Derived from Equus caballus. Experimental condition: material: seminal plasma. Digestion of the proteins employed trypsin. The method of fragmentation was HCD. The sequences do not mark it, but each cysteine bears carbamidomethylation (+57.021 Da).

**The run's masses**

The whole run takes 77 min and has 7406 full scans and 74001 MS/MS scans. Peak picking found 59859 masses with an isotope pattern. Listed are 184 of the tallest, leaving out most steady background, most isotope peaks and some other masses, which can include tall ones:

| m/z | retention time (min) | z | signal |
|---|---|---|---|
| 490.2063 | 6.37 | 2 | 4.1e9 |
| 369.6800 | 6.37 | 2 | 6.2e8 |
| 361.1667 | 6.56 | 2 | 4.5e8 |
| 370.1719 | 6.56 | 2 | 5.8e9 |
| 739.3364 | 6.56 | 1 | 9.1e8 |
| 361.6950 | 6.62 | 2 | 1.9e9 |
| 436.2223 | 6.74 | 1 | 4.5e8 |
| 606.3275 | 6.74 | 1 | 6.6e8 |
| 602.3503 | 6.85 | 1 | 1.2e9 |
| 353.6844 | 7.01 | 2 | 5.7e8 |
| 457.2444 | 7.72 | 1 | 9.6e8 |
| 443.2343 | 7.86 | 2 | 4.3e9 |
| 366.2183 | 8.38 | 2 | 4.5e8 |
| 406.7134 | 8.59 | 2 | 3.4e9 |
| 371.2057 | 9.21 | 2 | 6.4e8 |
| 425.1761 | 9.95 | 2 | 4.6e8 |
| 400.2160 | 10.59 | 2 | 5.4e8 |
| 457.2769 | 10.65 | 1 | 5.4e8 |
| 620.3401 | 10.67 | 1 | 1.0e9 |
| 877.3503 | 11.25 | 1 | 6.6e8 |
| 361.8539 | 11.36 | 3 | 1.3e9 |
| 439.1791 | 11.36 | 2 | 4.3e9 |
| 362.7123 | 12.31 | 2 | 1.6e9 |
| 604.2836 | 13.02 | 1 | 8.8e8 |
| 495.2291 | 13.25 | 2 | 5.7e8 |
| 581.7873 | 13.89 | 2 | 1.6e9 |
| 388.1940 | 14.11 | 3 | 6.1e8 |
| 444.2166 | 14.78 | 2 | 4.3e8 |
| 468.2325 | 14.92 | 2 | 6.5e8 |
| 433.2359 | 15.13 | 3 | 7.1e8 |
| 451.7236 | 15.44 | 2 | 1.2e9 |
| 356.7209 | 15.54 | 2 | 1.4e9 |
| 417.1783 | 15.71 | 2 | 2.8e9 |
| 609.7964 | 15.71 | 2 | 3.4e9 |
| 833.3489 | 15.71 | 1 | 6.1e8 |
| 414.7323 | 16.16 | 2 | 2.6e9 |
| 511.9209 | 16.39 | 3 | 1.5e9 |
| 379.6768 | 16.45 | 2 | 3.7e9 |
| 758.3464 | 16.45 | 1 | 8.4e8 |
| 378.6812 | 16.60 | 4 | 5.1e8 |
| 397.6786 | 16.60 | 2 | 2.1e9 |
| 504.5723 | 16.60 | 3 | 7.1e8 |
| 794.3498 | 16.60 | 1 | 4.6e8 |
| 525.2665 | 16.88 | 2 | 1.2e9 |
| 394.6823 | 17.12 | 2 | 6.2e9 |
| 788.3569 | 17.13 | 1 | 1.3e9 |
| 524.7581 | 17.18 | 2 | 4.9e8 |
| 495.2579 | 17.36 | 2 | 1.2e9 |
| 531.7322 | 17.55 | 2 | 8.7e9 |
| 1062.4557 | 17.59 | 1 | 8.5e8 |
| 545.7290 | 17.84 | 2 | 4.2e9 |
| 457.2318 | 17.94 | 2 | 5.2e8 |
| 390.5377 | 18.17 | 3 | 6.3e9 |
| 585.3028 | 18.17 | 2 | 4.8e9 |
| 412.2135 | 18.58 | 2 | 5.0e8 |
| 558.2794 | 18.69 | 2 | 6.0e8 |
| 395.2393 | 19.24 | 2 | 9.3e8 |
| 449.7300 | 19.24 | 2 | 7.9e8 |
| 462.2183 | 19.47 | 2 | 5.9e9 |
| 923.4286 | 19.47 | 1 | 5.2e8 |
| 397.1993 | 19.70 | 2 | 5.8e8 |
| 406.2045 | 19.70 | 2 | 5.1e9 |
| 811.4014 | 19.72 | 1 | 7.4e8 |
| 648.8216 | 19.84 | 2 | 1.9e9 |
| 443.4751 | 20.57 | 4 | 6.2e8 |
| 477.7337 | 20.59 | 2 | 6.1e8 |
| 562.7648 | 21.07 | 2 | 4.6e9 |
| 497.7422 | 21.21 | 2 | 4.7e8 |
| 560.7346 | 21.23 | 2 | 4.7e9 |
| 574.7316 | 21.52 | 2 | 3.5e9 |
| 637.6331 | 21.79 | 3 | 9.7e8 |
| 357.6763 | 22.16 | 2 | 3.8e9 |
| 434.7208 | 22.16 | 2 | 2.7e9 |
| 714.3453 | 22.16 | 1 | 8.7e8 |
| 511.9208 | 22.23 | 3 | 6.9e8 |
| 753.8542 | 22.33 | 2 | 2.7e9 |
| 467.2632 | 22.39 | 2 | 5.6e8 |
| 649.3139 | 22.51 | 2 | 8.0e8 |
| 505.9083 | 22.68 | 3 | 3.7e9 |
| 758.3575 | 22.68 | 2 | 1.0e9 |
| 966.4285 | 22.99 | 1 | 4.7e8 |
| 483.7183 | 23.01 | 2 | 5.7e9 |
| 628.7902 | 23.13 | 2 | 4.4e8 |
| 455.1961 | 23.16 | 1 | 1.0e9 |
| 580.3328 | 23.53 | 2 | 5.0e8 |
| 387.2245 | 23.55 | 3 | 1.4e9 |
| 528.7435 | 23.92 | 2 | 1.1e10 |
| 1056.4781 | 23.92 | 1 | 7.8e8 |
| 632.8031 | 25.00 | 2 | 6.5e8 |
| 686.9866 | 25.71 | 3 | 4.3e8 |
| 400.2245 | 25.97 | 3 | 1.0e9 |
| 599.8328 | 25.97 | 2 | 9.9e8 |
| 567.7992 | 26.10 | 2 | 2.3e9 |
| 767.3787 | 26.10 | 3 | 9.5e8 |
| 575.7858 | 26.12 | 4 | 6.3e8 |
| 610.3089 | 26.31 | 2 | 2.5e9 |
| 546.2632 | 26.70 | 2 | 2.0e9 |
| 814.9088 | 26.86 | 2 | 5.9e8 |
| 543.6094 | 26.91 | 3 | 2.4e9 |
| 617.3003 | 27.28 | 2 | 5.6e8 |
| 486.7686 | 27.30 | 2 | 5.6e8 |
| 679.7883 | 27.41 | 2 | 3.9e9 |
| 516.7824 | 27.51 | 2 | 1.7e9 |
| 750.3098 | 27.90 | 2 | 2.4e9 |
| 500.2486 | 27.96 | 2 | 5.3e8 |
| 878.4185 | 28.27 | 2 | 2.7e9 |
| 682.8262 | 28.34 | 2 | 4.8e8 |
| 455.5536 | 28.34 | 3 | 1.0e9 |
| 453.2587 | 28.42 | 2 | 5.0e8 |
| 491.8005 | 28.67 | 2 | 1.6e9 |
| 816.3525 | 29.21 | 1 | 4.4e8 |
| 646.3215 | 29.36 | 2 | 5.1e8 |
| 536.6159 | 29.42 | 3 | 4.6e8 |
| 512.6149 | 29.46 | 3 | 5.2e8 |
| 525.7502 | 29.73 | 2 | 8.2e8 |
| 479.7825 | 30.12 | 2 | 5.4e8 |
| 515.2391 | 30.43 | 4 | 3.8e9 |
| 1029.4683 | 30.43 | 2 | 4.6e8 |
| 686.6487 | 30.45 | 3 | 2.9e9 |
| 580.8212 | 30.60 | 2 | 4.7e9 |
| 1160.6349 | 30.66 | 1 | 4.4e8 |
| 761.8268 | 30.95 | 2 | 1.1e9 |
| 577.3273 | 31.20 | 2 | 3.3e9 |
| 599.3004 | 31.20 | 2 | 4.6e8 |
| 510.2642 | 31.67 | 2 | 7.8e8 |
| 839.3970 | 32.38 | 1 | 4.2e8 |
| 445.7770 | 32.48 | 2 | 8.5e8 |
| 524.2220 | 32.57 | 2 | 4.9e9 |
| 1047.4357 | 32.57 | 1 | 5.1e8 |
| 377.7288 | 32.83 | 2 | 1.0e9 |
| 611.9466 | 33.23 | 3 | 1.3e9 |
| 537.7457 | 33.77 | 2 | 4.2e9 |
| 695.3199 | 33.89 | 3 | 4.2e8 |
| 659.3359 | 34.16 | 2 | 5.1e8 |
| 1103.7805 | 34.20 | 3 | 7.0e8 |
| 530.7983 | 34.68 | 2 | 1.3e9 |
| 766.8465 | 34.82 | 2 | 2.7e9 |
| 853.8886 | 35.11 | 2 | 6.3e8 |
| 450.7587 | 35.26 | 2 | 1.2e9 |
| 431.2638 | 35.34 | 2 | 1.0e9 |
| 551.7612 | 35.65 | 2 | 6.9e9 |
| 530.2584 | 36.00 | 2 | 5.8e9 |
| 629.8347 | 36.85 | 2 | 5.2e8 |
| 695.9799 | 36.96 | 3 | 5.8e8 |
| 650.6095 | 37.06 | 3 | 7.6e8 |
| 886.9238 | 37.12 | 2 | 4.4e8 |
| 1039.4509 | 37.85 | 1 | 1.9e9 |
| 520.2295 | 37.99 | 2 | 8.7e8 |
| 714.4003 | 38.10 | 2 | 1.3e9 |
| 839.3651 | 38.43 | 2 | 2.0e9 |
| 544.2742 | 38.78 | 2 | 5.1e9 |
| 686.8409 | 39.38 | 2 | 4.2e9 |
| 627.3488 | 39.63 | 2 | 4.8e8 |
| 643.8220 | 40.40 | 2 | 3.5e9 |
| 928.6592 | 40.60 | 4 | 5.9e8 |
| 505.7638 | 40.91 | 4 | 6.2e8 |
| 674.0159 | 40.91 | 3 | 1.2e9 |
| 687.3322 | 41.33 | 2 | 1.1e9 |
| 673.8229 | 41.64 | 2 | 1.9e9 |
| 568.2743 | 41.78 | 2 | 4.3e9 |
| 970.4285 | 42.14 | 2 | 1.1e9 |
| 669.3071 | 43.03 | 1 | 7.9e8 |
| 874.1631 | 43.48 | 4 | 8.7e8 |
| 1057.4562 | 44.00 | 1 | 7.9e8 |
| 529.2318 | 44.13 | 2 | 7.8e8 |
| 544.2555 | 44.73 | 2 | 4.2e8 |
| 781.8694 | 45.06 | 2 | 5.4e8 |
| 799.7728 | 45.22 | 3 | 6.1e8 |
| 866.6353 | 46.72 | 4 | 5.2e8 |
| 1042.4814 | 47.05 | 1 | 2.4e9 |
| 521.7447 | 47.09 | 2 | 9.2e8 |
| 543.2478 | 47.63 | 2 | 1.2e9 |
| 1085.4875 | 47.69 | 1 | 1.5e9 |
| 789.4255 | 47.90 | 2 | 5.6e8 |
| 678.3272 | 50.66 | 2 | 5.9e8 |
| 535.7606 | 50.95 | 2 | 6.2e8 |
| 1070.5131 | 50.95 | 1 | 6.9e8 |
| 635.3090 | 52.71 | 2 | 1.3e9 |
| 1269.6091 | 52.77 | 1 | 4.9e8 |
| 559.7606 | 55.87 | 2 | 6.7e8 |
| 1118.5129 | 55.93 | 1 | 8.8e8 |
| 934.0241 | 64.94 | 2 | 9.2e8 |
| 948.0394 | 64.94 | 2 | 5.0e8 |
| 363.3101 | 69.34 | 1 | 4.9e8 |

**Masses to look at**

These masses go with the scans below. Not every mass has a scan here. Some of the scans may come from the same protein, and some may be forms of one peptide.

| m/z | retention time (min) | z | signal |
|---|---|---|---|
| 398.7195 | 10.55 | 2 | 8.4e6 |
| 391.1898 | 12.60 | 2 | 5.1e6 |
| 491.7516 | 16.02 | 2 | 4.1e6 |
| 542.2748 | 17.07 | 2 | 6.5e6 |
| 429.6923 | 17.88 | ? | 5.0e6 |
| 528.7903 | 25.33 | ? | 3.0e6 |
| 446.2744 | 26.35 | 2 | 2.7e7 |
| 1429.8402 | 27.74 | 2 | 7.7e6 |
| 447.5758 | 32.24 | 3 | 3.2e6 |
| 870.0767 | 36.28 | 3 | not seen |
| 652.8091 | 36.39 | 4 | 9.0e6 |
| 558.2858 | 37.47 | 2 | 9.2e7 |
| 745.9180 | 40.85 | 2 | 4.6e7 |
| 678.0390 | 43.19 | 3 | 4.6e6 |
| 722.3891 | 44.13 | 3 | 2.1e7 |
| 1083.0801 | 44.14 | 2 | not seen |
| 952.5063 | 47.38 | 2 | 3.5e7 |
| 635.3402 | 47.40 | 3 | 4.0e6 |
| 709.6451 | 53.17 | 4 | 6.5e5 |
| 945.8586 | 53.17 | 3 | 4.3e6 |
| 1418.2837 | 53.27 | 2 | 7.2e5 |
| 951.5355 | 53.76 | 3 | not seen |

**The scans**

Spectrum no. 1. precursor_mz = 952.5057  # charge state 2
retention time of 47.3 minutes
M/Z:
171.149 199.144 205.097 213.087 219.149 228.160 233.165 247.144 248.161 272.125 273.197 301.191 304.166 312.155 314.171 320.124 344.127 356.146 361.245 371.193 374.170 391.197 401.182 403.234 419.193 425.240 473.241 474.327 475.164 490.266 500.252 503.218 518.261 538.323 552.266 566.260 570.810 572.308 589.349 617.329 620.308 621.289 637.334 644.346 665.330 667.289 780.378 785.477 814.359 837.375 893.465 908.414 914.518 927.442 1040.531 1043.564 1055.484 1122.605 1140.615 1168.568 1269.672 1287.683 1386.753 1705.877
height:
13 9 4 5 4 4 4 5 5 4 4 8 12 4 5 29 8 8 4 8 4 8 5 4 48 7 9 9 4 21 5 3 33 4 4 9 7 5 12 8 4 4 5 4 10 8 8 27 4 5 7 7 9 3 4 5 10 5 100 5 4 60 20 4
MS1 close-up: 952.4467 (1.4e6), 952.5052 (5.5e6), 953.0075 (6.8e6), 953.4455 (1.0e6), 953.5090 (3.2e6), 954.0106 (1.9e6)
Proposed peptide: VVDGFVFPEEPVDLLTK
ID confidence: near certain
What each peak is:
- 171.149: a2+
- 199.144: b2+
- 205.097: internal GF
- 219.149: internal FV-CO
- 247.144: internal FV
- 248.161: y2+
- 272.125: internal VDG
- 304.166: internal GFV
- 312.155: internal PVD
- 314.171: b3+
- 320.124: internal DGF
- 356.146: internal PEE
- 361.245: y3+
- 371.193: b4+
- 374.170: internal FPE
- 419.193: internal VDGF
- 425.240: internal PVDL
- 474.327: y4+
- 490.266: a5+
- 500.252: b5-H2O+
- 518.261: b5+
- 538.323: internal PVDLL
- 552.266: internal PEEPV
- 570.810: y10++
- 617.329: b6+
- 644.346: y11++
- 667.289: internal PEEPVD
- 785.477: y7+
- 914.518: y8+
- 1043.564: y9+
- 1122.605: y10-H2O+
- 1140.615: y10+
- 1269.672: y11-H2O+
- 1287.683: y11+
- 1386.753: y12+
- 1705.877: y15+
Another precursor seems to contribute: LFPDMMLFASEACVGSK [z=2] - b4+ 473.241, y8+ 837.375, y9+ 908.414, y10+ 1055.484, y11+ 1168.568

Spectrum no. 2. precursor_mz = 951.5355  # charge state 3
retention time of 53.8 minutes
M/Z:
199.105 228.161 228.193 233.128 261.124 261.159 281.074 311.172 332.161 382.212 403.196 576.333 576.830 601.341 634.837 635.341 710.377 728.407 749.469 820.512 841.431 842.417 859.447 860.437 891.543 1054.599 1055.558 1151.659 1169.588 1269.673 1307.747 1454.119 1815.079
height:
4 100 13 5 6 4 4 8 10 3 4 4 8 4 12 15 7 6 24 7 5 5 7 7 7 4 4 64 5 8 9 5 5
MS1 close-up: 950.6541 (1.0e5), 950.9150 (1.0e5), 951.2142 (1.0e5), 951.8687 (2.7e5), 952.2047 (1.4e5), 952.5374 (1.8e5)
Proposed peptide: QATVLGSAMP(+15.99)VNVFLGVPYAAPPLGPLR isolated at M+1
ID confidence: very likely
What each peak is:
- 332.161: internal PYA
- 382.212: b4-H2O+
- 403.196: internal PYAA
- 576.333: y11++
- 576.830: y11++ isotope
- 710.377: b8-H2O+
- 749.469: y7+
- 820.512: y8+
- 841.431: b9-H2O+
- 842.417: b9-NH3+
- 891.543: y9+
- 1054.599: y10+
- 1151.659: y11+
- 1307.747: y13+

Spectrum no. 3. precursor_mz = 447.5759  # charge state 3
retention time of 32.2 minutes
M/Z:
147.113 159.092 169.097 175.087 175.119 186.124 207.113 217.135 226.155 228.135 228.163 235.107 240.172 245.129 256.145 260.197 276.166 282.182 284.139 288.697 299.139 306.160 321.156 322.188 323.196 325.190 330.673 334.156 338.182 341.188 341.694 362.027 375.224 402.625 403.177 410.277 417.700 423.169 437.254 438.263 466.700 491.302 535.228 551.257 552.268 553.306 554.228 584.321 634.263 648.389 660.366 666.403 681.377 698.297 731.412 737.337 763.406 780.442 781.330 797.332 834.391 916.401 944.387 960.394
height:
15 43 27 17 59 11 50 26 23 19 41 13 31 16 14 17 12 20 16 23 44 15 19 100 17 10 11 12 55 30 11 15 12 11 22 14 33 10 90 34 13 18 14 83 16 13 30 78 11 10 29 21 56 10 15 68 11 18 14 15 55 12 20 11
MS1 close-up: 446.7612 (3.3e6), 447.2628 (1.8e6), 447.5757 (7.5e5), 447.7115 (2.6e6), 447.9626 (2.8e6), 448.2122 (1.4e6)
Proposed peptide: PKPALPWNDFR
ID confidence: near certain
What each peak is:
- 159.092: immonium W
- 175.119: y1+
- 226.155: b2+
- 282.182: internal PAL
- 322.188: y2+
- 410.277: internal KPAL
- 417.700: y6++
- 551.257: y4+
- 737.337: y5+
- 834.391: y6+

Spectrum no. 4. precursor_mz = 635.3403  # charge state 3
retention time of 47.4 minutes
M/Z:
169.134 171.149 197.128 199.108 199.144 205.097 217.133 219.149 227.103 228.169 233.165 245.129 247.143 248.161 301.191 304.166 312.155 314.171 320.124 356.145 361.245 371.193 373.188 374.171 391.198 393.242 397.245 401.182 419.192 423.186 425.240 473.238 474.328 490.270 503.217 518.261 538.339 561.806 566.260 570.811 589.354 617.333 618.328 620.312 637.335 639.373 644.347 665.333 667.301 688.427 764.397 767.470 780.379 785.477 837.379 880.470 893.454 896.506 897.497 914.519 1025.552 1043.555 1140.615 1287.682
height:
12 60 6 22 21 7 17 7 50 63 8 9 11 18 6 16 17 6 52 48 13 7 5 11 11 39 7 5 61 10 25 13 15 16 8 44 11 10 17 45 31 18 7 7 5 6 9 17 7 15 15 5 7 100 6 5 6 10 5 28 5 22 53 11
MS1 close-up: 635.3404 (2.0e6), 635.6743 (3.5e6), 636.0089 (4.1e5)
Same neutral mass as scan 1, in a different charge state and at about the same time. Recurring here: scan 1's y4+, y7+, y8+, y9+, y10+, y10++, y11+ and y11++.
Proposed peptide: VVDGFVFPEEPVDLLTK
ID confidence: near certain
What each peak is:
- 169.134: internal PV-CO
- 171.149: a2+
- 197.128: internal PV
- 199.108: internal PE-CO
- 199.144: b2+
- 205.097: internal GF
- 217.133: internal FP-CO
- 219.149: internal FV-CO
- 227.103: internal PE
- 245.129: internal FP
- 247.143: internal FV
- 248.161: y2+
- 304.166: internal GFV
- 312.155: internal PVD
- 314.171: b3+
- 320.124: internal DGF
- 356.145: internal PEE
- 361.245: y3+
- 371.193: b4+
- 374.171: internal FPE
- 393.242: y7++
- 419.192: internal VDGF
- 425.240: internal PVDL
- 473.238: internal VFPE
- 474.328: y4+
- 490.270: a5+
- 503.217: internal FPEE
- 518.261: b5+
- 561.806: y10-H2O++
- 570.811: y10++
- 589.354: y5+
- 617.333: b6+
- 639.373: internal PVDLLT
- 644.347: y11++
- 688.427: y6+
- 764.397: b7+
- 767.470: y7-H2O+
- 785.477: y7+
- 896.506: y8-H2O+
- 897.497: y8-NH3+
- 914.519: y8+
- 1025.552: y9-H2O+
- 1043.555: y9+
- 1140.615: y10+
- 1287.682: y11+

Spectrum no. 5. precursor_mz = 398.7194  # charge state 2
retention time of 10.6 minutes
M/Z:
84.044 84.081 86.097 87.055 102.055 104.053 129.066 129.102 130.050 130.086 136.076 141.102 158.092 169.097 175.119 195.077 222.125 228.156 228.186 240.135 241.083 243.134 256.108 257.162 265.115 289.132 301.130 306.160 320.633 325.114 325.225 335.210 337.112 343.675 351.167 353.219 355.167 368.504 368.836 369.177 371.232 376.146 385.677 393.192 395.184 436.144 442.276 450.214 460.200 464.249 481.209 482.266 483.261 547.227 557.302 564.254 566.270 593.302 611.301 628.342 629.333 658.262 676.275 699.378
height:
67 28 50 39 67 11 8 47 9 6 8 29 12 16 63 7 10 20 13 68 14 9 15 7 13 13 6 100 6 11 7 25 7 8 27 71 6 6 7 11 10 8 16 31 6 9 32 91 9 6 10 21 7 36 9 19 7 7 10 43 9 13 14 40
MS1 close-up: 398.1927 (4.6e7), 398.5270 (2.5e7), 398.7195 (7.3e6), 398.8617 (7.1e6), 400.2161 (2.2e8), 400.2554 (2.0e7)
Proposed peptide: PAADAPVR
ID confidence: near certain
What each peak is:
- 141.102: a2+
- 158.092: y1-NH3+
- 169.097: b2+
- 175.119: y1+
- 222.125: b3-H2O+
- 240.135: b3+
- 257.162: y2-NH3+
- 306.160: y6-NH3++
- 442.276: y4+
- 557.302: y5+
- 628.342: y6+
- 699.378: y7+

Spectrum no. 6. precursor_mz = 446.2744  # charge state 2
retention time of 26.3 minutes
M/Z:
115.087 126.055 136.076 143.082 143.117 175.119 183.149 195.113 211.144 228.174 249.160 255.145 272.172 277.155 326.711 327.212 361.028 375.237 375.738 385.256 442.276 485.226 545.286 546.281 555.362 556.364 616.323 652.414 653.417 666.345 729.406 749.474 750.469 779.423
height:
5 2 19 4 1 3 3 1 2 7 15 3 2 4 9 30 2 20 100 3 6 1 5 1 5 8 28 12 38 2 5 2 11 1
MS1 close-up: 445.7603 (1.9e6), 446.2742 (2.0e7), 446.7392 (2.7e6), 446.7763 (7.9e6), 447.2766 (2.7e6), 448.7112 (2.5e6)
Proposed peptide: AAPPLGPLR
ID confidence: very likely
What each peak is:
- 115.087: a2+
- 143.082: b2+
- 175.119: y1+
- 326.711: y6++
- 375.237: y7++
- 385.256: y3+
- 442.276: y4+
- 555.362: y5+
- 652.414: y6+
- 749.474: y7+

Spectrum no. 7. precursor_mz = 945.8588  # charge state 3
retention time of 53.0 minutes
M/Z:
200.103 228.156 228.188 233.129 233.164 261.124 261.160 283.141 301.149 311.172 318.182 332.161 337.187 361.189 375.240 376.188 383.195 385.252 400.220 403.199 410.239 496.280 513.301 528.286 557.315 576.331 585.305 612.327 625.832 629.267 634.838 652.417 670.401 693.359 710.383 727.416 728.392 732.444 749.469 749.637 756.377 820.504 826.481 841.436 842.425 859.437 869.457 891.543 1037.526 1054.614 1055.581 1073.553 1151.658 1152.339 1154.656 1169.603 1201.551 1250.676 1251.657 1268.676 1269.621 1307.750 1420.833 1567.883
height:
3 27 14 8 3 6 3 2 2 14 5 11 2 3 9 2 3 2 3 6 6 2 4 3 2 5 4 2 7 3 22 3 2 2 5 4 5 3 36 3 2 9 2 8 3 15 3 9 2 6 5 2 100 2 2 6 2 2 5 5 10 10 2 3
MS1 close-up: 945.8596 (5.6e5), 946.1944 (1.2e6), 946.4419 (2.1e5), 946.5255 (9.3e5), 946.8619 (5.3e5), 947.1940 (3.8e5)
Against scan 6, this peptide measures about 1944.02 Da heavier. The peaks in common include scan 6's y3+, y6+, y7+ and y7++.
Proposed peptide: QATVLGSAMPVNVFLGVPYAAPPLGPLR
ID confidence: near certain
What each peak is:
- 200.103: b2+
- 233.129: internal PY-CO
- 233.164: internal FL-CO
- 261.124: internal PY
- 261.160: internal FL
- 283.141: b3-H2O+
- 301.149: b3+
- 311.172: internal PVN
- 318.182: internal FLG
- 332.161: internal PYA
- 337.187: internal AAPP
- 361.189: internal NVF
- 375.240: y7++
- 383.195: b4-NH3+
- 385.252: y3+
- 400.220: b4+
- 403.199: internal PYAA
- 410.239: internal PVNV
- 496.280: b5-NH3+
- 513.301: b5+
- 576.331: y11++
- 652.417: y6+
- 710.383: b8-H2O+
- 728.392: b8+
- 732.444: y7-NH3+
- 749.469: y7+
- 820.504: y8+
- 841.436: b9-H2O+
- 859.437: b9+
- 891.543: y9+
- 1054.614: y10+
- 1151.658: y11+
- 1169.603: b12+
- 1250.676: b13-H2O+
- 1251.657: b13-NH3+
- 1268.676: b13+
- 1307.750: y13+
- 1420.833: y14+
- 1567.883: y15+

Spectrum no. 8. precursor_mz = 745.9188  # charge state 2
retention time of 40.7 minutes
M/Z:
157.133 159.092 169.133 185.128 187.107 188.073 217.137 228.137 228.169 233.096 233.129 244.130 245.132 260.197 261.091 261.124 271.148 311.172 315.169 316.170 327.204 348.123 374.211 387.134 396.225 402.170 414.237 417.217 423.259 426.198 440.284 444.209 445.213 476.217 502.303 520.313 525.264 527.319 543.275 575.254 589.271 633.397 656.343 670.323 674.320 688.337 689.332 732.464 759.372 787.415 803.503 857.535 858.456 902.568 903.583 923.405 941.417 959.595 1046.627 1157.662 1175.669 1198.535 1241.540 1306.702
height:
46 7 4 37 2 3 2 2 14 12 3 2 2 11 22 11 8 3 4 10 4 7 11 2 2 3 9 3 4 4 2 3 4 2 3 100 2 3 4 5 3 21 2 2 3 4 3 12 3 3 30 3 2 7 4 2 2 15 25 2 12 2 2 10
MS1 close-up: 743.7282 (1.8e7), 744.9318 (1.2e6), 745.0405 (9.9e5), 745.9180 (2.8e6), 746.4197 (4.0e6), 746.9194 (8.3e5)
Proposed peptide: AIMESGVAVIPYLK
ID confidence: near certain
What each peak is:
- 157.133: a2+
- 185.128: b2+
- 217.137: internal IM-CO
- 233.096: internal ME-CO
- 233.129: internal PY-CO
- 244.130: internal SGV
- 245.132: internal IM
- 260.197: y2+
- 261.091: internal ME
- 261.124: internal PY
- 315.169: internal SGVA
- 316.170: b3+
- 327.204: internal GVAV
- 348.123: internal MES
- 417.217: a4+
- 423.259: y3+
- 445.213: b4+
- 502.303: y4-H2O+
- 520.313: y4+
- 589.271: b6+
- 633.397: y5+
- 670.323: b7-H2O+
- 688.337: b7+
- 732.464: y6+
- 759.372: b8+
- 803.503: y7+
- 902.568: y8+
- 959.595: y9+
- 1046.627: y10+
- 1157.662: y11-H2O+
- 1175.669: y11+
- 1306.702: y12+

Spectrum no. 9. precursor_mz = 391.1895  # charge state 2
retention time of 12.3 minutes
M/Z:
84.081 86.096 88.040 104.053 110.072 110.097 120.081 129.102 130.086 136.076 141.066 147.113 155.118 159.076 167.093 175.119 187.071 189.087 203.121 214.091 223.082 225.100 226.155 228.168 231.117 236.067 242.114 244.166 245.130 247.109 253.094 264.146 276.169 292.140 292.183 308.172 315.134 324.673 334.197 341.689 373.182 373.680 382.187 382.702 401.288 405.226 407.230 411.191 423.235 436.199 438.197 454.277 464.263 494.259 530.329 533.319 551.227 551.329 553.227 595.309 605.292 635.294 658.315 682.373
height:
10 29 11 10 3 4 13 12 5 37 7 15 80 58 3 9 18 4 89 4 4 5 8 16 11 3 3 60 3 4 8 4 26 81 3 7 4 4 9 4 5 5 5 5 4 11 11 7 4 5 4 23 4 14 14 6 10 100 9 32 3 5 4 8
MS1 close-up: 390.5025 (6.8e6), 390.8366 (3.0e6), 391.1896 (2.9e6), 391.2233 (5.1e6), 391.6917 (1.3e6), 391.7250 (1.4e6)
Proposed peptide: DATSYPK
ID confidence: near certain
What each peak is:
- 84.081: immonium K-NH3
- 88.040: a1+
- 129.102: y1-H2O+
- 130.086: y1-NH3+
- 136.076: immonium Y
- 147.113: y1+
- 159.076: a2+
- 187.071: b2+
- 226.155: y2-H2O+
- 244.166: y2+
- 324.673: y6-H2O++
- 382.187: precursor-H2O++
- 407.230: y3+
- 494.259: y4+
- 595.309: y5+

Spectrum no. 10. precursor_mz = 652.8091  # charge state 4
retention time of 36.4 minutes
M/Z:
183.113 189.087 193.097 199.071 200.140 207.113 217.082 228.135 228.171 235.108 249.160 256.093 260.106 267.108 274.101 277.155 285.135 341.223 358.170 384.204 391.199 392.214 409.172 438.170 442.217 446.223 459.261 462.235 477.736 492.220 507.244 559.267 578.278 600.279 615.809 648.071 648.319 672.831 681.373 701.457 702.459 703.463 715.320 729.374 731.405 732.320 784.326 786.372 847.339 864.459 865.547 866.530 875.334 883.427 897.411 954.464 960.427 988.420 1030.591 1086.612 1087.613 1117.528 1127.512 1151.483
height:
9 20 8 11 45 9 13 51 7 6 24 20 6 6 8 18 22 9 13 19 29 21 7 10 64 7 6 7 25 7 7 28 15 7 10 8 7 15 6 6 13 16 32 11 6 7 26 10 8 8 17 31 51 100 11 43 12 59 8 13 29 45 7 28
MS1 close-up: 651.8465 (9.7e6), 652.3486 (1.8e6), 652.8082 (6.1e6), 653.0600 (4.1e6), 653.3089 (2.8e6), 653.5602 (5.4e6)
Proposed peptide: FHVSEDCLYLNIYAPAHADTGSK
ID confidence: near certain
What each peak is:
- 189.087: internal SE-CO
- 199.071: internal SE-H2O
- 200.140: internal LN-CO
- 207.113: internal YA-CO
- 217.082: internal SE
- 228.135: internal LN
- 235.108: internal YA
- 249.160: internal LY-CO
- 256.093: internal DTG-H2O
- 274.101: internal DTG
- 277.155: internal LY
- 285.135: b2+
- 358.170: y7++
- 384.204: b3+
- 391.199: internal YLN
- 392.214: y4+
- 438.170: b7++
- 442.217: y9++
- 462.235: internal NIYA
- 477.736: y10++
- 492.220: internal PAHAD
- 507.244: y5+
- 559.267: y11++
- 578.278: y6+
- 600.279: b5+
- 615.809: y12++
- 672.831: y13++
- 729.374: y14++
- 786.372: y8+
- 847.339: a7+
- 875.334: b7+
- 883.427: y9+
- 954.464: y10+
- 960.427: a8+
- 988.420: b8+
- 1117.528: y11+
- 1151.483: b9+

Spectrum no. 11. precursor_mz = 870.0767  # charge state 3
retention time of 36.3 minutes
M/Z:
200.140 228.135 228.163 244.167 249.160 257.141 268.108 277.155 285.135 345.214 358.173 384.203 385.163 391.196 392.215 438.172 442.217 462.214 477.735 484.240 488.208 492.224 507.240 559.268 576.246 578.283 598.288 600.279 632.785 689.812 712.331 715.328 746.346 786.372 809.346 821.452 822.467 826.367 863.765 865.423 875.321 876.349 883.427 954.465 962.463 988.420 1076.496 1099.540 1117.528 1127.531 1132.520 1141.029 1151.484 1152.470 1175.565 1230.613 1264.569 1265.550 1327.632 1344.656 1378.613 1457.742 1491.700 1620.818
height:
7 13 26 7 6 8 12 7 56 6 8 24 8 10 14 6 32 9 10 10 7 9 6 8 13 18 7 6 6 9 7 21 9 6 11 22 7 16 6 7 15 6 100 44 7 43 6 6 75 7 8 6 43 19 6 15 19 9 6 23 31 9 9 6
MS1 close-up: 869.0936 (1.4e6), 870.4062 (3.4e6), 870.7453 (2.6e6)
Same neutral mass as scan 10, in a different charge state and at about the same time. The peaks in common include scan 10's y7++, y8+, y9+, y9++, y10+, y10++, y11+ and y11++.
Proposed peptide: FHVSEDCLYLNIYAPAHADTGSK
ID confidence: near certain
What each peak is:
- 200.140: internal LN-CO
- 228.135: internal LN
- 249.160: internal LY-CO
- 257.141: a2+
- 277.155: internal LY
- 285.135: b2+
- 358.173: y7++
- 384.203: b3+
- 391.196: internal YLN
- 392.215: y4+
- 438.172: b7++
- 442.217: y9++
- 477.735: y10++
- 492.224: internal PAHAD
- 507.240: y5+
- 559.268: y11++
- 576.246: b9++
- 578.283: y6+
- 600.279: b5+
- 632.785: b10++
- 689.812: b11++
- 746.346: b12++
- 786.372: y8+
- 865.423: y9-H2O+
- 883.427: y9+
- 954.465: y10+
- 988.420: b8+
- 1117.528: y11+
- 1151.484: b9+
- 1230.613: y12+
- 1264.569: b10+
- 1327.632: y13-NH3+
- 1344.656: y13+
- 1378.613: b11+
- 1457.742: y14+
- 1491.700: b12+
- 1620.818: y15+

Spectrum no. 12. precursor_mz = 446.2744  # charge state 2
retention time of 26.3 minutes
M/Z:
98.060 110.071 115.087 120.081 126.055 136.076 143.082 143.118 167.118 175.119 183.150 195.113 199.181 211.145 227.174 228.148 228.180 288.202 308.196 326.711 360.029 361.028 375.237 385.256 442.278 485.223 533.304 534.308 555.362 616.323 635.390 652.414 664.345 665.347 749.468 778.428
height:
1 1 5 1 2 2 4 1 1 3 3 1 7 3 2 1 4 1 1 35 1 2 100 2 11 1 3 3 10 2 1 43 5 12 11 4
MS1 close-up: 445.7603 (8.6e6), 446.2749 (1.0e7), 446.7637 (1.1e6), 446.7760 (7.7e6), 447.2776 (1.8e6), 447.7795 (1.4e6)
Same precursor as scan 6 and at about the same time. Shared peaks include scan 6's y1+, y3+, y4+, y5+, y6+, y6++, y7+ and y7++.
Proposed peptide: AAPPLGPLR
ID confidence: near certain
What each peak is:
- 115.087: a2+
- 143.082: b2+
- 167.118: internal PP-CO
- 175.119: y1+
- 183.150: internal PL-CO
- 195.113: internal PP
- 211.145: internal PL
- 288.202: y2+
- 308.196: internal PPL
- 326.711: y6++
- 375.237: y7++
- 385.256: y3+
- 442.278: y4+
- 555.362: y5+
- 635.390: y6-NH3+
- 652.414: y6+
- 749.468: y7+

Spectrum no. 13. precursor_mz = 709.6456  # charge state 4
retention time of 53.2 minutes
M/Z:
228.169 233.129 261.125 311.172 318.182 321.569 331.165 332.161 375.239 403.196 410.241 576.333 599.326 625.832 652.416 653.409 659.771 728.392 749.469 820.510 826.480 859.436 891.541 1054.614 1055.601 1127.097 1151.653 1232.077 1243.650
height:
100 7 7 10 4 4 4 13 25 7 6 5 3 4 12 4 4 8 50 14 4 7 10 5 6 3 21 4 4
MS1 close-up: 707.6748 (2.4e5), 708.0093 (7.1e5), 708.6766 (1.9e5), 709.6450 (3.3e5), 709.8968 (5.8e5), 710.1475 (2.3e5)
The same neutral mass as scan 7, in a different charge state and at about the same time. Recurring here: that scan's y6+, y7+, y7++, y8+, y9+, y10+, y11+ and y11++.
Proposed peptide: QATVLGSAMPVNVFLGVPYAAPPLGPLR
ID confidence: very likely
What each peak is:
- 233.129: internal PY-CO
- 261.125: internal PY
- 311.172: internal PVN
- 318.182: internal FLG
- 332.161: internal PYA
- 375.239: y7++
- 403.196: internal PYAA
- 410.241: internal PVNV
- 576.333: y11++
- 652.416: y6+
- 728.392: b8+
- 749.469: y7+
- 820.510: y8+
- 859.436: b9+
- 891.541: y9+
- 1054.614: y10+
- 1151.653: y11+

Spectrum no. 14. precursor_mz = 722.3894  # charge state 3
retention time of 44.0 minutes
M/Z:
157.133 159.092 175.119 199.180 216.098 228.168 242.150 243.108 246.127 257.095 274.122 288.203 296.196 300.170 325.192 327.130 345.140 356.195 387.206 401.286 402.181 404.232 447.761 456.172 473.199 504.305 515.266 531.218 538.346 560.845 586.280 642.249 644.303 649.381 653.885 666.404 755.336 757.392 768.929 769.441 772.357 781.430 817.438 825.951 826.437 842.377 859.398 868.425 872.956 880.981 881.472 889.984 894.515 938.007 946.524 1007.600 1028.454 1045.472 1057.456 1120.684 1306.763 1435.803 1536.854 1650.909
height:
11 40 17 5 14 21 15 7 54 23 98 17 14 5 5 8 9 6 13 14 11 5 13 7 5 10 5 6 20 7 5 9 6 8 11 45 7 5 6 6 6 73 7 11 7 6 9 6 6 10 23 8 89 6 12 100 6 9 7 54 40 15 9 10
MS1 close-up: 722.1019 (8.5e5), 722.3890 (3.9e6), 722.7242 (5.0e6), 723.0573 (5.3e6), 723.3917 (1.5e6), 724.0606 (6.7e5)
Proposed peptide: LCLQNTEWLLLDQHILR
ID confidence: near certain
What each peak is:
- 159.092: immonium W
- 175.119: y1+
- 216.098: internal NT
- 242.150: internal LQ
- 243.108: internal QN
- 246.127: a2+
- 274.122: b2+
- 288.203: y2+
- 300.170: internal WL
- 325.192: y5-NH3++
- 327.130: internal NTE-H2O
- 345.140: internal NTE
- 356.195: internal LQN
- 387.206: b3+
- 401.286: y3+
- 402.181: internal CLQ
- 447.761: y7++
- 473.199: internal QNTE
- 504.305: y8++
- 515.266: b4+
- 531.218: internal NTEW
- 538.346: y4+
- 560.845: y9++
- 649.381: y5-NH3+
- 653.885: y10++
- 666.404: y5+
- 768.929: y12++
- 781.430: y6+
- 817.438: y13-NH3++
- 825.951: y13++
- 842.377: b7-NH3+
- 859.398: b7+
- 880.981: y14-H2O++
- 881.472: y14-NH3++
- 889.984: y14++
- 894.515: y7+
- 938.007: y15-NH3++
- 946.524: y15++
- 1007.600: y8+
- 1028.454: b8-NH3+
- 1045.472: b8+
- 1120.684: y9+
- 1306.763: y10+
- 1435.803: y11+
- 1536.854: y12+
- 1650.909: y13+

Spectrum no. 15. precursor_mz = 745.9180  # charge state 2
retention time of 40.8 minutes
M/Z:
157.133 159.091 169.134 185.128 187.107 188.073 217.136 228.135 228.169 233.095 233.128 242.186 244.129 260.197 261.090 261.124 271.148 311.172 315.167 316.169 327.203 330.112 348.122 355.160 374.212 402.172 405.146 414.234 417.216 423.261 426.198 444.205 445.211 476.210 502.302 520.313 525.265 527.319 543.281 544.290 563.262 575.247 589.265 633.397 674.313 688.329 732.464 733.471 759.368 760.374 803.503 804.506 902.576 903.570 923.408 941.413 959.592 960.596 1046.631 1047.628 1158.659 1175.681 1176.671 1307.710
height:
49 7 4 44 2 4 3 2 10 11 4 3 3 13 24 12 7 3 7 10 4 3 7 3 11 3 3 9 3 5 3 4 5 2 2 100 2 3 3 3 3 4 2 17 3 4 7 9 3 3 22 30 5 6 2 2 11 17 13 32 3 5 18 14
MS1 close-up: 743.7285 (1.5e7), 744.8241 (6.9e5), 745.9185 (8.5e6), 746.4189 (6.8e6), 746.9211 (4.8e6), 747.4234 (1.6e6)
The same precursor as scan 8 and at about the same time. Shared peaks include that scan's y3+, y4+, y5+, y6+, y7+, y8+, y9+ and y10+.
Proposed peptide: AIMESGVAVIPYLK
ID confidence: near certain
What each peak is:
- 157.133: a2+
- 185.128: b2+
- 228.135: internal GVA
- 233.095: internal ME-CO
- 233.128: internal PY-CO
- 242.186: y2-H2O+
- 244.129: internal SGV
- 260.197: y2+
- 261.090: internal ME
- 261.124: internal PY
- 315.167: internal SGVA
- 316.169: b3+
- 327.203: internal GVAV
- 330.112: internal MES-H2O
- 348.122: internal MES
- 405.146: internal MESG
- 417.216: a4+
- 423.261: y3+
- 445.211: b4+
- 502.302: y4-H2O+
- 520.313: y4+
- 589.265: b6+
- 633.397: y5+
- 688.329: b7+
- 732.464: y6+
- 759.368: b8+
- 803.503: y7+
- 902.576: y8+
- 959.592: y9+
- 1046.631: y10+

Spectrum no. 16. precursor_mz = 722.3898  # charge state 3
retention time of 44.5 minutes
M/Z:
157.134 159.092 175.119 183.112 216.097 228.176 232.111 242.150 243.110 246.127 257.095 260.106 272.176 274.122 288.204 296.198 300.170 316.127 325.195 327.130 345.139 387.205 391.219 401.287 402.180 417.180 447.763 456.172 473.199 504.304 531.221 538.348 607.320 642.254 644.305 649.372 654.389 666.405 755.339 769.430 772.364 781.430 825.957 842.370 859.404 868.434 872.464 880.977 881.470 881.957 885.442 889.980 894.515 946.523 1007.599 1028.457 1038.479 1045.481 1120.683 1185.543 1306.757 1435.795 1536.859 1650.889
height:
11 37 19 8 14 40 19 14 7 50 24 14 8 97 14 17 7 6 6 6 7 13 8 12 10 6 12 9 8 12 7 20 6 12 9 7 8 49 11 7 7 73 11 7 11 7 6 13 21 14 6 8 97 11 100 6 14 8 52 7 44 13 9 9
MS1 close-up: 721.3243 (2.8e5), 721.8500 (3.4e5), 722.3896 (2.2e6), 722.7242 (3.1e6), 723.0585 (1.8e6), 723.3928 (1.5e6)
The same precursor as scan 14. Shared peaks include scan 14's y9+, y10+, y11+, y12+, y13+, y13++, y14++ and y15++.
Proposed peptide: LCLQNTEWLLLDQHILR
ID confidence: near certain
What each peak is:
- 159.092: immonium W
- 175.119: y1+
- 216.097: internal NT
- 242.150: internal LQ
- 243.110: internal QN
- 246.127: a2+
- 272.176: internal WL-CO
- 274.122: b2+
- 288.204: y2+
- 300.170: internal WL
- 316.127: internal EW
- 325.195: y5-NH3++
- 327.130: internal NTE-H2O
- 345.139: internal NTE
- 387.205: b3+
- 391.219: y6++
- 401.287: y3+
- 402.180: internal CLQ
- 417.180: internal TEW
- 447.763: y7++
- 473.199: internal QNTE
- 504.304: y8++
- 531.221: internal NTEW
- 538.348: y4+
- 649.372: y5-NH3+
- 666.405: y5+
- 781.430: y6+
- 825.957: y13++
- 842.370: b7-NH3+
- 859.404: b7+
- 880.977: y14-H2O++
- 881.470: y14-NH3++
- 889.980: y14++
- 894.515: y7+
- 946.523: y15++
- 1007.599: y8+
- 1028.457: b8-NH3+
- 1045.481: b8+
- 1120.683: y9+
- 1306.757: y10+
- 1435.795: y11+
- 1536.859: y12+
- 1650.889: y13+

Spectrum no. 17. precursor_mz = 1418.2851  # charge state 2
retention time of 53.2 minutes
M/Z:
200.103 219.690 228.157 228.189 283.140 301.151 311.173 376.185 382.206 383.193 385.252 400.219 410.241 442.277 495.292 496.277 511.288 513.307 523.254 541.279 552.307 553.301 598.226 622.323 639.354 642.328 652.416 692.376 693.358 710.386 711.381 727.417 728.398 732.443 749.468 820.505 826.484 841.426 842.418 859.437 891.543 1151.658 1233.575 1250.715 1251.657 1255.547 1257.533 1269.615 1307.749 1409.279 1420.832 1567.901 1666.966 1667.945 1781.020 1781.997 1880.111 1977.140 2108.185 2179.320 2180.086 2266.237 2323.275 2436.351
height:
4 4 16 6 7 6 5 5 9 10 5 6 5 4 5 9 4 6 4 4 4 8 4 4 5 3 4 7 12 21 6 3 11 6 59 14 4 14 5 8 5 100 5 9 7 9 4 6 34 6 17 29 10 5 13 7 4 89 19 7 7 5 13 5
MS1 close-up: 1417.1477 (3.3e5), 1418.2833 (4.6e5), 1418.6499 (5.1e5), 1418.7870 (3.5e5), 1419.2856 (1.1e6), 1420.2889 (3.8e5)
The same neutral mass as scan 7, in a different charge state and at about the same time. Recurring here: that scan's y6+, y7+, y8+, y9+, y11+, y13+, y14+ and y15+.
Proposed peptide: QATVLGSAMPVNVFLGVPYAAPPLGPLR
ID confidence: near certain
What each peak is:
- 200.103: b2+
- 283.140: b3-H2O+
- 301.151: b3+
- 311.173: internal PVN
- 382.206: b4-H2O+
- 383.193: b4-NH3+
- 385.252: y3+
- 400.219: b4+
- 410.241: internal PVNV
- 442.277: y4+
- 495.292: b5-H2O+
- 496.277: b5-NH3+
- 513.307: b5+
- 552.307: b6-H2O+
- 553.301: b6-NH3+
- 639.354: b7-H2O+
- 652.416: y6+
- 710.386: b8-H2O+
- 728.398: b8+
- 732.443: y7-NH3+
- 749.468: y7+
- 820.505: y8+
- 841.426: b9-H2O+
- 842.418: b9-NH3+
- 859.437: b9+
- 891.543: y9+
- 1151.658: y11+
- 1250.715: y12+
- 1251.657: b13-NH3+
- 1307.749: y13+
- 1409.279: precursor-H2O++
- 1420.832: y14+
- 1567.901: y15+
- 1666.966: y16+
- 1781.020: y17+
- 1977.140: y19+
- 2108.185: y20+
- 2266.237: y22+
- 2323.275: y23+
- 2436.351: y24+

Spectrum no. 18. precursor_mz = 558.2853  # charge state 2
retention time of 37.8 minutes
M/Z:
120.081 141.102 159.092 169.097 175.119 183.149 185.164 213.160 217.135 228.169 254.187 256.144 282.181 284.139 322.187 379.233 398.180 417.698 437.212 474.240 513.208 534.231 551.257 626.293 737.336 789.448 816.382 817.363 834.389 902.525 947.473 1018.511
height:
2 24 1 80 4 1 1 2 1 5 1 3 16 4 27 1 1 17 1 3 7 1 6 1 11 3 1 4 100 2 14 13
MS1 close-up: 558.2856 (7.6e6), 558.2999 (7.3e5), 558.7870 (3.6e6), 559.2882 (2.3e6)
Compared with scan 3, the neutral mass is about 225.15 Da lighter. Recurring here: scan 3's y1+, y2+, y4+, y5+, y6+ and y6++.
Proposed peptide: PALPWNDFR
ID confidence: near certain
What each peak is:
- 120.081: immonium F
- 141.102: a2+
- 159.092: immonium W
- 169.097: b2+
- 175.119: y1+
- 254.187: a3+
- 256.144: internal PW-CO
- 282.181: b3+
- 284.139: internal PW
- 322.187: y2+
- 379.233: b4+
- 398.180: internal PWN
- 417.698: y6++
- 437.212: y3+
- 474.240: y7++
- 513.208: internal PWND
- 534.231: y4-NH3+
- 551.257: y4+
- 737.336: y5+
- 816.382: y6-H2O+
- 817.363: y6-NH3+
- 834.389: y6+
- 947.473: y7+
- 1018.511: y8+

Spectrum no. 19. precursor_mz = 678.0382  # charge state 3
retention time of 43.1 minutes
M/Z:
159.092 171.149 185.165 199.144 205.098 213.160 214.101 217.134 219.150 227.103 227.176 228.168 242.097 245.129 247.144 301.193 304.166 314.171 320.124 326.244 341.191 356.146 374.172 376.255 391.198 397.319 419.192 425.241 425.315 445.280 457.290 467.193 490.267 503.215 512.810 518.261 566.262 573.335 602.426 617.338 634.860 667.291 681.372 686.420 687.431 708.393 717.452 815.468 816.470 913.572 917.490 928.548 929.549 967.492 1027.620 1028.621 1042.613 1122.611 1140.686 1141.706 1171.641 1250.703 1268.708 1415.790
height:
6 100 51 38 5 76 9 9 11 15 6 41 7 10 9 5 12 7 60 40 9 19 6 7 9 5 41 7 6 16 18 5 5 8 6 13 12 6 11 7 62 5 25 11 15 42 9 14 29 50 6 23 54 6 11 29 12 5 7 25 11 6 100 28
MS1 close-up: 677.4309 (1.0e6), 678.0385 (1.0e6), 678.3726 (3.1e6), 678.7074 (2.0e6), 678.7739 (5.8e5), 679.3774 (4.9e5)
Relative to scan 4, this peptide measures about 128.09 Da heavier. Recurring here: that scan's b2+, b3+, b5+ and b6+. Moved by the same mass, divided by the ion's charge: that scan's y2+ to 376.255 (y3+ here), y4+ to 602.426 (y5+ here), y5+ to 717.452 (y6+ here), y7+ to 913.572 (y8+ here), y7++ to 457.290 (y8++ here).
Proposed peptide: VVDGFVFPEEPVDLLTKK
ID confidence: near certain
What each peak is:
- 171.149: a2+
- 199.144: b2+
- 205.098: internal GF
- 217.134: internal FP-CO
- 219.150: internal FV-CO
- 227.103: internal PE
- 227.176: internal LL
- 245.129: internal FP
- 247.144: internal FV
- 304.166: internal GFV
- 314.171: b3+
- 320.124: internal DGF
- 356.146: internal PEE
- 374.172: internal FPE
- 376.255: y3+
- 419.192: internal VDGF
- 425.241: internal PVDL
- 457.290: y8++
- 490.267: a5+
- 503.215: internal FPEE
- 512.810: y9-H2O++
- 518.261: b5+
- 602.426: y5+
- 617.338: b6+
- 634.860: y11++
- 667.291: internal PEEPVD
- 708.393: y12++
- 717.452: y6+
- 913.572: y8+
- 917.490: y16++
- 1042.613: y9+
- 1250.703: y11-H2O+
- 1268.708: y11+
- 1415.790: y12+
Another precursor seems to contribute: VLLVLELQGLQK [z=2] - b2+ 213.160, b3+ 326.244, b4+ 425.315, y4+ 445.280, y5+ 573.335, y6+ 686.420, y7+ 815.468, y8+ 928.548, y9+ 1027.620

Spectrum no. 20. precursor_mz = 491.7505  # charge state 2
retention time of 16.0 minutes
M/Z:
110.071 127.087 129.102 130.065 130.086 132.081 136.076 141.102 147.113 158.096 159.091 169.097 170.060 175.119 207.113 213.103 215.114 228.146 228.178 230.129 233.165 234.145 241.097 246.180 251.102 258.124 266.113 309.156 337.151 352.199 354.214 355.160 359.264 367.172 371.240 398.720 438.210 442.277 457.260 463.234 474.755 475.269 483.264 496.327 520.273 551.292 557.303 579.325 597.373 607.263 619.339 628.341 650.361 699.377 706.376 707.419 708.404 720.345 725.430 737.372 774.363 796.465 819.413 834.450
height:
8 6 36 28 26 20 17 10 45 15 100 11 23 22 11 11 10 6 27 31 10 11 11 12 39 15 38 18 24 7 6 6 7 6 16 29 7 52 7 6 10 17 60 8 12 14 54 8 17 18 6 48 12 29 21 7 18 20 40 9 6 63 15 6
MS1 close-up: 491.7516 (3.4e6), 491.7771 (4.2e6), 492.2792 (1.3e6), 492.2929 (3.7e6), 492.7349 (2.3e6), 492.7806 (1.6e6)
Against scan 5, the neutral mass is about 186.06 Da heavier. The peaks in common include scan 5's y1+, y4+, y5+, y6+ and y7+. Shifted by that mass: that scan's b2+ to 355.160 (b4+ here).
Proposed peptide: EGPAADAPVR
ID confidence: near certain
What each peak is:
- 175.119: y1+
- 266.113: b3-H2O+
- 337.151: b4-H2O+
- 354.214: y3-NH3+
- 355.160: b4+
- 371.240: y3+
- 398.720: y8++
- 442.277: y4+
- 557.303: y5+
- 628.341: y6+
- 699.377: y7+

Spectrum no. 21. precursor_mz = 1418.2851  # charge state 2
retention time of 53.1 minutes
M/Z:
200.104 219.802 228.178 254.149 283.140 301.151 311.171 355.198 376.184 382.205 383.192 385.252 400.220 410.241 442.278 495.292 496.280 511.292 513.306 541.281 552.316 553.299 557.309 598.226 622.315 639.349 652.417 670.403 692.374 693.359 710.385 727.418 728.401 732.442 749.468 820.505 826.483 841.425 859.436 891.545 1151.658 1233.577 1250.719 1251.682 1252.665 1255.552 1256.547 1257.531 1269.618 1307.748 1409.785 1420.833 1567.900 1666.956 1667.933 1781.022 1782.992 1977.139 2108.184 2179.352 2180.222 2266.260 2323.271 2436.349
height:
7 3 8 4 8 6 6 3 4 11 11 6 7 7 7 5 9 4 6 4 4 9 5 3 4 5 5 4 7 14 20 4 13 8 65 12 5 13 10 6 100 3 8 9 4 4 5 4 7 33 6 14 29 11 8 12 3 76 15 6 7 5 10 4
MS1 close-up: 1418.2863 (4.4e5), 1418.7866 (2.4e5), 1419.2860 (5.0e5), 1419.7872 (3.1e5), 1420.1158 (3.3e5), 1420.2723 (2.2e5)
The same precursor as scan 17 and at about the same time. The peaks in common include that scan's y15+, y16+, y17+, y19+, y20+, y22+, y23+ and y24+.
Proposed peptide: QATVLGSAMPVNVFLGVPYAAPPLGPLR
ID confidence: near certain
What each peak is:
- 200.104: b2+
- 254.149: internal GVP
- 283.140: b3-H2O+
- 301.151: b3+
- 311.171: internal PVN
- 382.205: b4-H2O+
- 383.192: b4-NH3+
- 385.252: y3+
- 400.220: b4+
- 410.241: internal PVNV
- 442.278: y4+
- 495.292: b5-H2O+
- 496.280: b5-NH3+
- 513.306: b5+
- 552.316: b6-H2O+
- 553.299: b6-NH3+
- 557.309: internal PVNVF
- 639.349: b7-H2O+
- 652.417: y6+
- 710.385: b8-H2O+
- 728.401: b8+
- 732.442: y7-NH3+
- 749.468: y7+
- 820.505: y8+
- 841.425: b9-H2O+
- 859.436: b9+
- 891.545: y9+
- 1151.658: y11+
- 1250.719: y12+
- 1307.748: y13+
- 1409.785: precursor-NH3++
- 1420.833: y14+
- 1567.900: y15+
- 1666.956: y16+
- 1781.022: y17+
- 1977.139: y19+
- 2108.184: y20+
- 2266.260: y22+
- 2323.271: y23+
- 2436.349: y24+

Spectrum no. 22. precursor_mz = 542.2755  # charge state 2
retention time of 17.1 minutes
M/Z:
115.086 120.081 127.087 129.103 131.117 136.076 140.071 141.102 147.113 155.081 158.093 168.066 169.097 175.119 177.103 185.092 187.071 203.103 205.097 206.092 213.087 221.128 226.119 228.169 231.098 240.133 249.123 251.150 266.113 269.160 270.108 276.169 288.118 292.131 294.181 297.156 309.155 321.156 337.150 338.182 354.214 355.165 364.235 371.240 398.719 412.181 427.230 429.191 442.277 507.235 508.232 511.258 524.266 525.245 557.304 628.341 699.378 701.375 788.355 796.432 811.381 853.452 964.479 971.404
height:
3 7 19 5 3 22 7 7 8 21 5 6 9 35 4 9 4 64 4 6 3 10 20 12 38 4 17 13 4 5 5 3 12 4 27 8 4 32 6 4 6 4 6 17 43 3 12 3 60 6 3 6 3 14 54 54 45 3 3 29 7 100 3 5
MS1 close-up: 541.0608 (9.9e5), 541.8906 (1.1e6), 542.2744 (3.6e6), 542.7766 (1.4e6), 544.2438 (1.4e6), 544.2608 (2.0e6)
Against scan 20, this peptide measures about 101.05 Da heavier. The peaks in common include that scan's y1+, y3+, y4+, y5+, y6+, y7+ and y8++.
Proposed peptide: TEGPAADAPVR
ID confidence: near certain
What each peak is:
- 127.087: internal GP-CO
- 141.102: internal PA-CO
- 155.081: internal GP
- 158.093: y1-NH3+
- 169.097: internal PA
- 175.119: y1+
- 187.071: internal EG
- 203.103: a2+
- 213.087: b2-H2O+
- 226.119: internal GPA
- 231.098: b2+
- 240.133: internal PAA
- 270.108: b3-H2O+
- 288.118: b3+
- 297.156: internal GPAA
- 354.214: y3-NH3+
- 371.240: y3+
- 398.719: y8++
- 427.230: y9++
- 442.277: y4+
- 557.304: y5+
- 628.341: y6+
- 699.378: y7+
- 796.432: y8+
- 853.452: y9+
- 964.479: y10-H2O+

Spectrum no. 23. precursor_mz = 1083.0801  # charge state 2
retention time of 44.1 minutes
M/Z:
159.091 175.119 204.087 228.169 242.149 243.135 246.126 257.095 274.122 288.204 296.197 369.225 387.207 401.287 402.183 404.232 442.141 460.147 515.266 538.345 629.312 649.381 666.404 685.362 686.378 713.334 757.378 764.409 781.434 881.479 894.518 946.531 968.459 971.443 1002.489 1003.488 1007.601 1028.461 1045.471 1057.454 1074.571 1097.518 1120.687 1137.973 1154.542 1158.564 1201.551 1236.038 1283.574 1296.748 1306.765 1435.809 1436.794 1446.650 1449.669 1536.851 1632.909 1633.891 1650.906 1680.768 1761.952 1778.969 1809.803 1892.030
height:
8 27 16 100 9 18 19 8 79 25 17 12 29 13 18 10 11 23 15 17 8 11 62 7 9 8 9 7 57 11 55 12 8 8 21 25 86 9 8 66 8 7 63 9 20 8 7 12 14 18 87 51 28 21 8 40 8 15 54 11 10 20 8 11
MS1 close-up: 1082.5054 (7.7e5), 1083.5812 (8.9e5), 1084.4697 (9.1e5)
Same neutral mass as scan 14, at another charge and at about the same time. Shared peaks include scan 14's y7+, y8+, y9+, y10+, y11+, y12+, y13+ and y15++.
Proposed peptide: LCLQNTEWLLLDQHILR
ID confidence: near certain
What each peak is:
- 159.091: immonium W
- 175.119: y1+
- 242.149: internal LQ
- 246.126: a2+
- 274.122: b2+
- 288.204: y2+
- 387.207: b3+
- 401.287: y3+
- 402.183: internal CLQ
- 515.266: b4+
- 538.345: y4+
- 629.312: b5+
- 649.381: y5-NH3+
- 666.404: y5+
- 713.334: b6-NH3+
- 764.409: y6-NH3+
- 781.434: y6+
- 894.518: y7+
- 946.531: y15++
- 1007.601: y8+
- 1028.461: b8-NH3+
- 1045.471: b8+
- 1074.571: precursor-NH3++
- 1120.687: y9+
- 1158.564: b9+
- 1306.765: y10+
- 1435.809: y11+
- 1536.851: y12+
- 1650.906: y13+
- 1778.969: y14+
- 1892.030: y15+

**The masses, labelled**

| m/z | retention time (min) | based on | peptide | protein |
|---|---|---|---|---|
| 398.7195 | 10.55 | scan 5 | PAADAPVR | CES5A |
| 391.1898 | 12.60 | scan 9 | DATSYPK | CES5A |
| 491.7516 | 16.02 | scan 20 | EGPAADAPVR | CES5A |
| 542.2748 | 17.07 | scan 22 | TEGPAADAPVR | CES5A |
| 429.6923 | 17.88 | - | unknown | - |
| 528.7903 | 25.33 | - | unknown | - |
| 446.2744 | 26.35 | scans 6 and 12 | AAPPLGPLR | CES5A |
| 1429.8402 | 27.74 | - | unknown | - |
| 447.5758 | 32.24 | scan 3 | PKPALPWNDFR | CES5A |
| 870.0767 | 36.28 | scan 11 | FHVSEDCLYLNIYAPAHADTGSK | CES5A |
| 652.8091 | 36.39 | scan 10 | FHVSEDCLYLNIYAPAHADTGSK | CES5A |
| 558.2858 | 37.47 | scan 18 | PALPWNDFR | CES5A |
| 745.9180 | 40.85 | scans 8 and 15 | AIMESGVAVIPYLK | CES5A |
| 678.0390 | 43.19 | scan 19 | VVDGFVFPEEPVDLLTKK | CES5A |
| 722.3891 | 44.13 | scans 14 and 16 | LCLQNTEWLLLDQHILR | CES5A |
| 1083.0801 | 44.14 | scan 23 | LCLQNTEWLLLDQHILR | CES5A |
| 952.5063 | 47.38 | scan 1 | VVDGFVFPEEPVDLLTK | CES5A |
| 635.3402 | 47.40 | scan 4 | VVDGFVFPEEPVDLLTK | CES5A |
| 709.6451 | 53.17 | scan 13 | QATVLGSAMPVNVFLGVPYAAPPLGPLR | CES5A |
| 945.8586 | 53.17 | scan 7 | QATVLGSAMPVNVFLGVPYAAPPLGPLR | CES5A |
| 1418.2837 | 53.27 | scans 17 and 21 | QATVLGSAMPVNVFLGVPYAAPPLGPLR | CES5A |
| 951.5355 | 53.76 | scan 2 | QATVLGSAMP(+15.99)VNVFLGVPYAAPPLGPLR isolated at M+1 | CES5A |

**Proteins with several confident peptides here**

- Scans 1, 2, 3, 4, 5, 6, 7, 8, 9, 10, 11, 12, 13, 14, 15, 16, 17, 18, 19, 20, 21, 22 and 23: 13 peptides of Carboxylic ester hydrolase (CES5A, F7C7A8). These scans cover residues 23-33, 44-71, 75-109, 115-137, 248-261 and 313-330 of its 575 residues.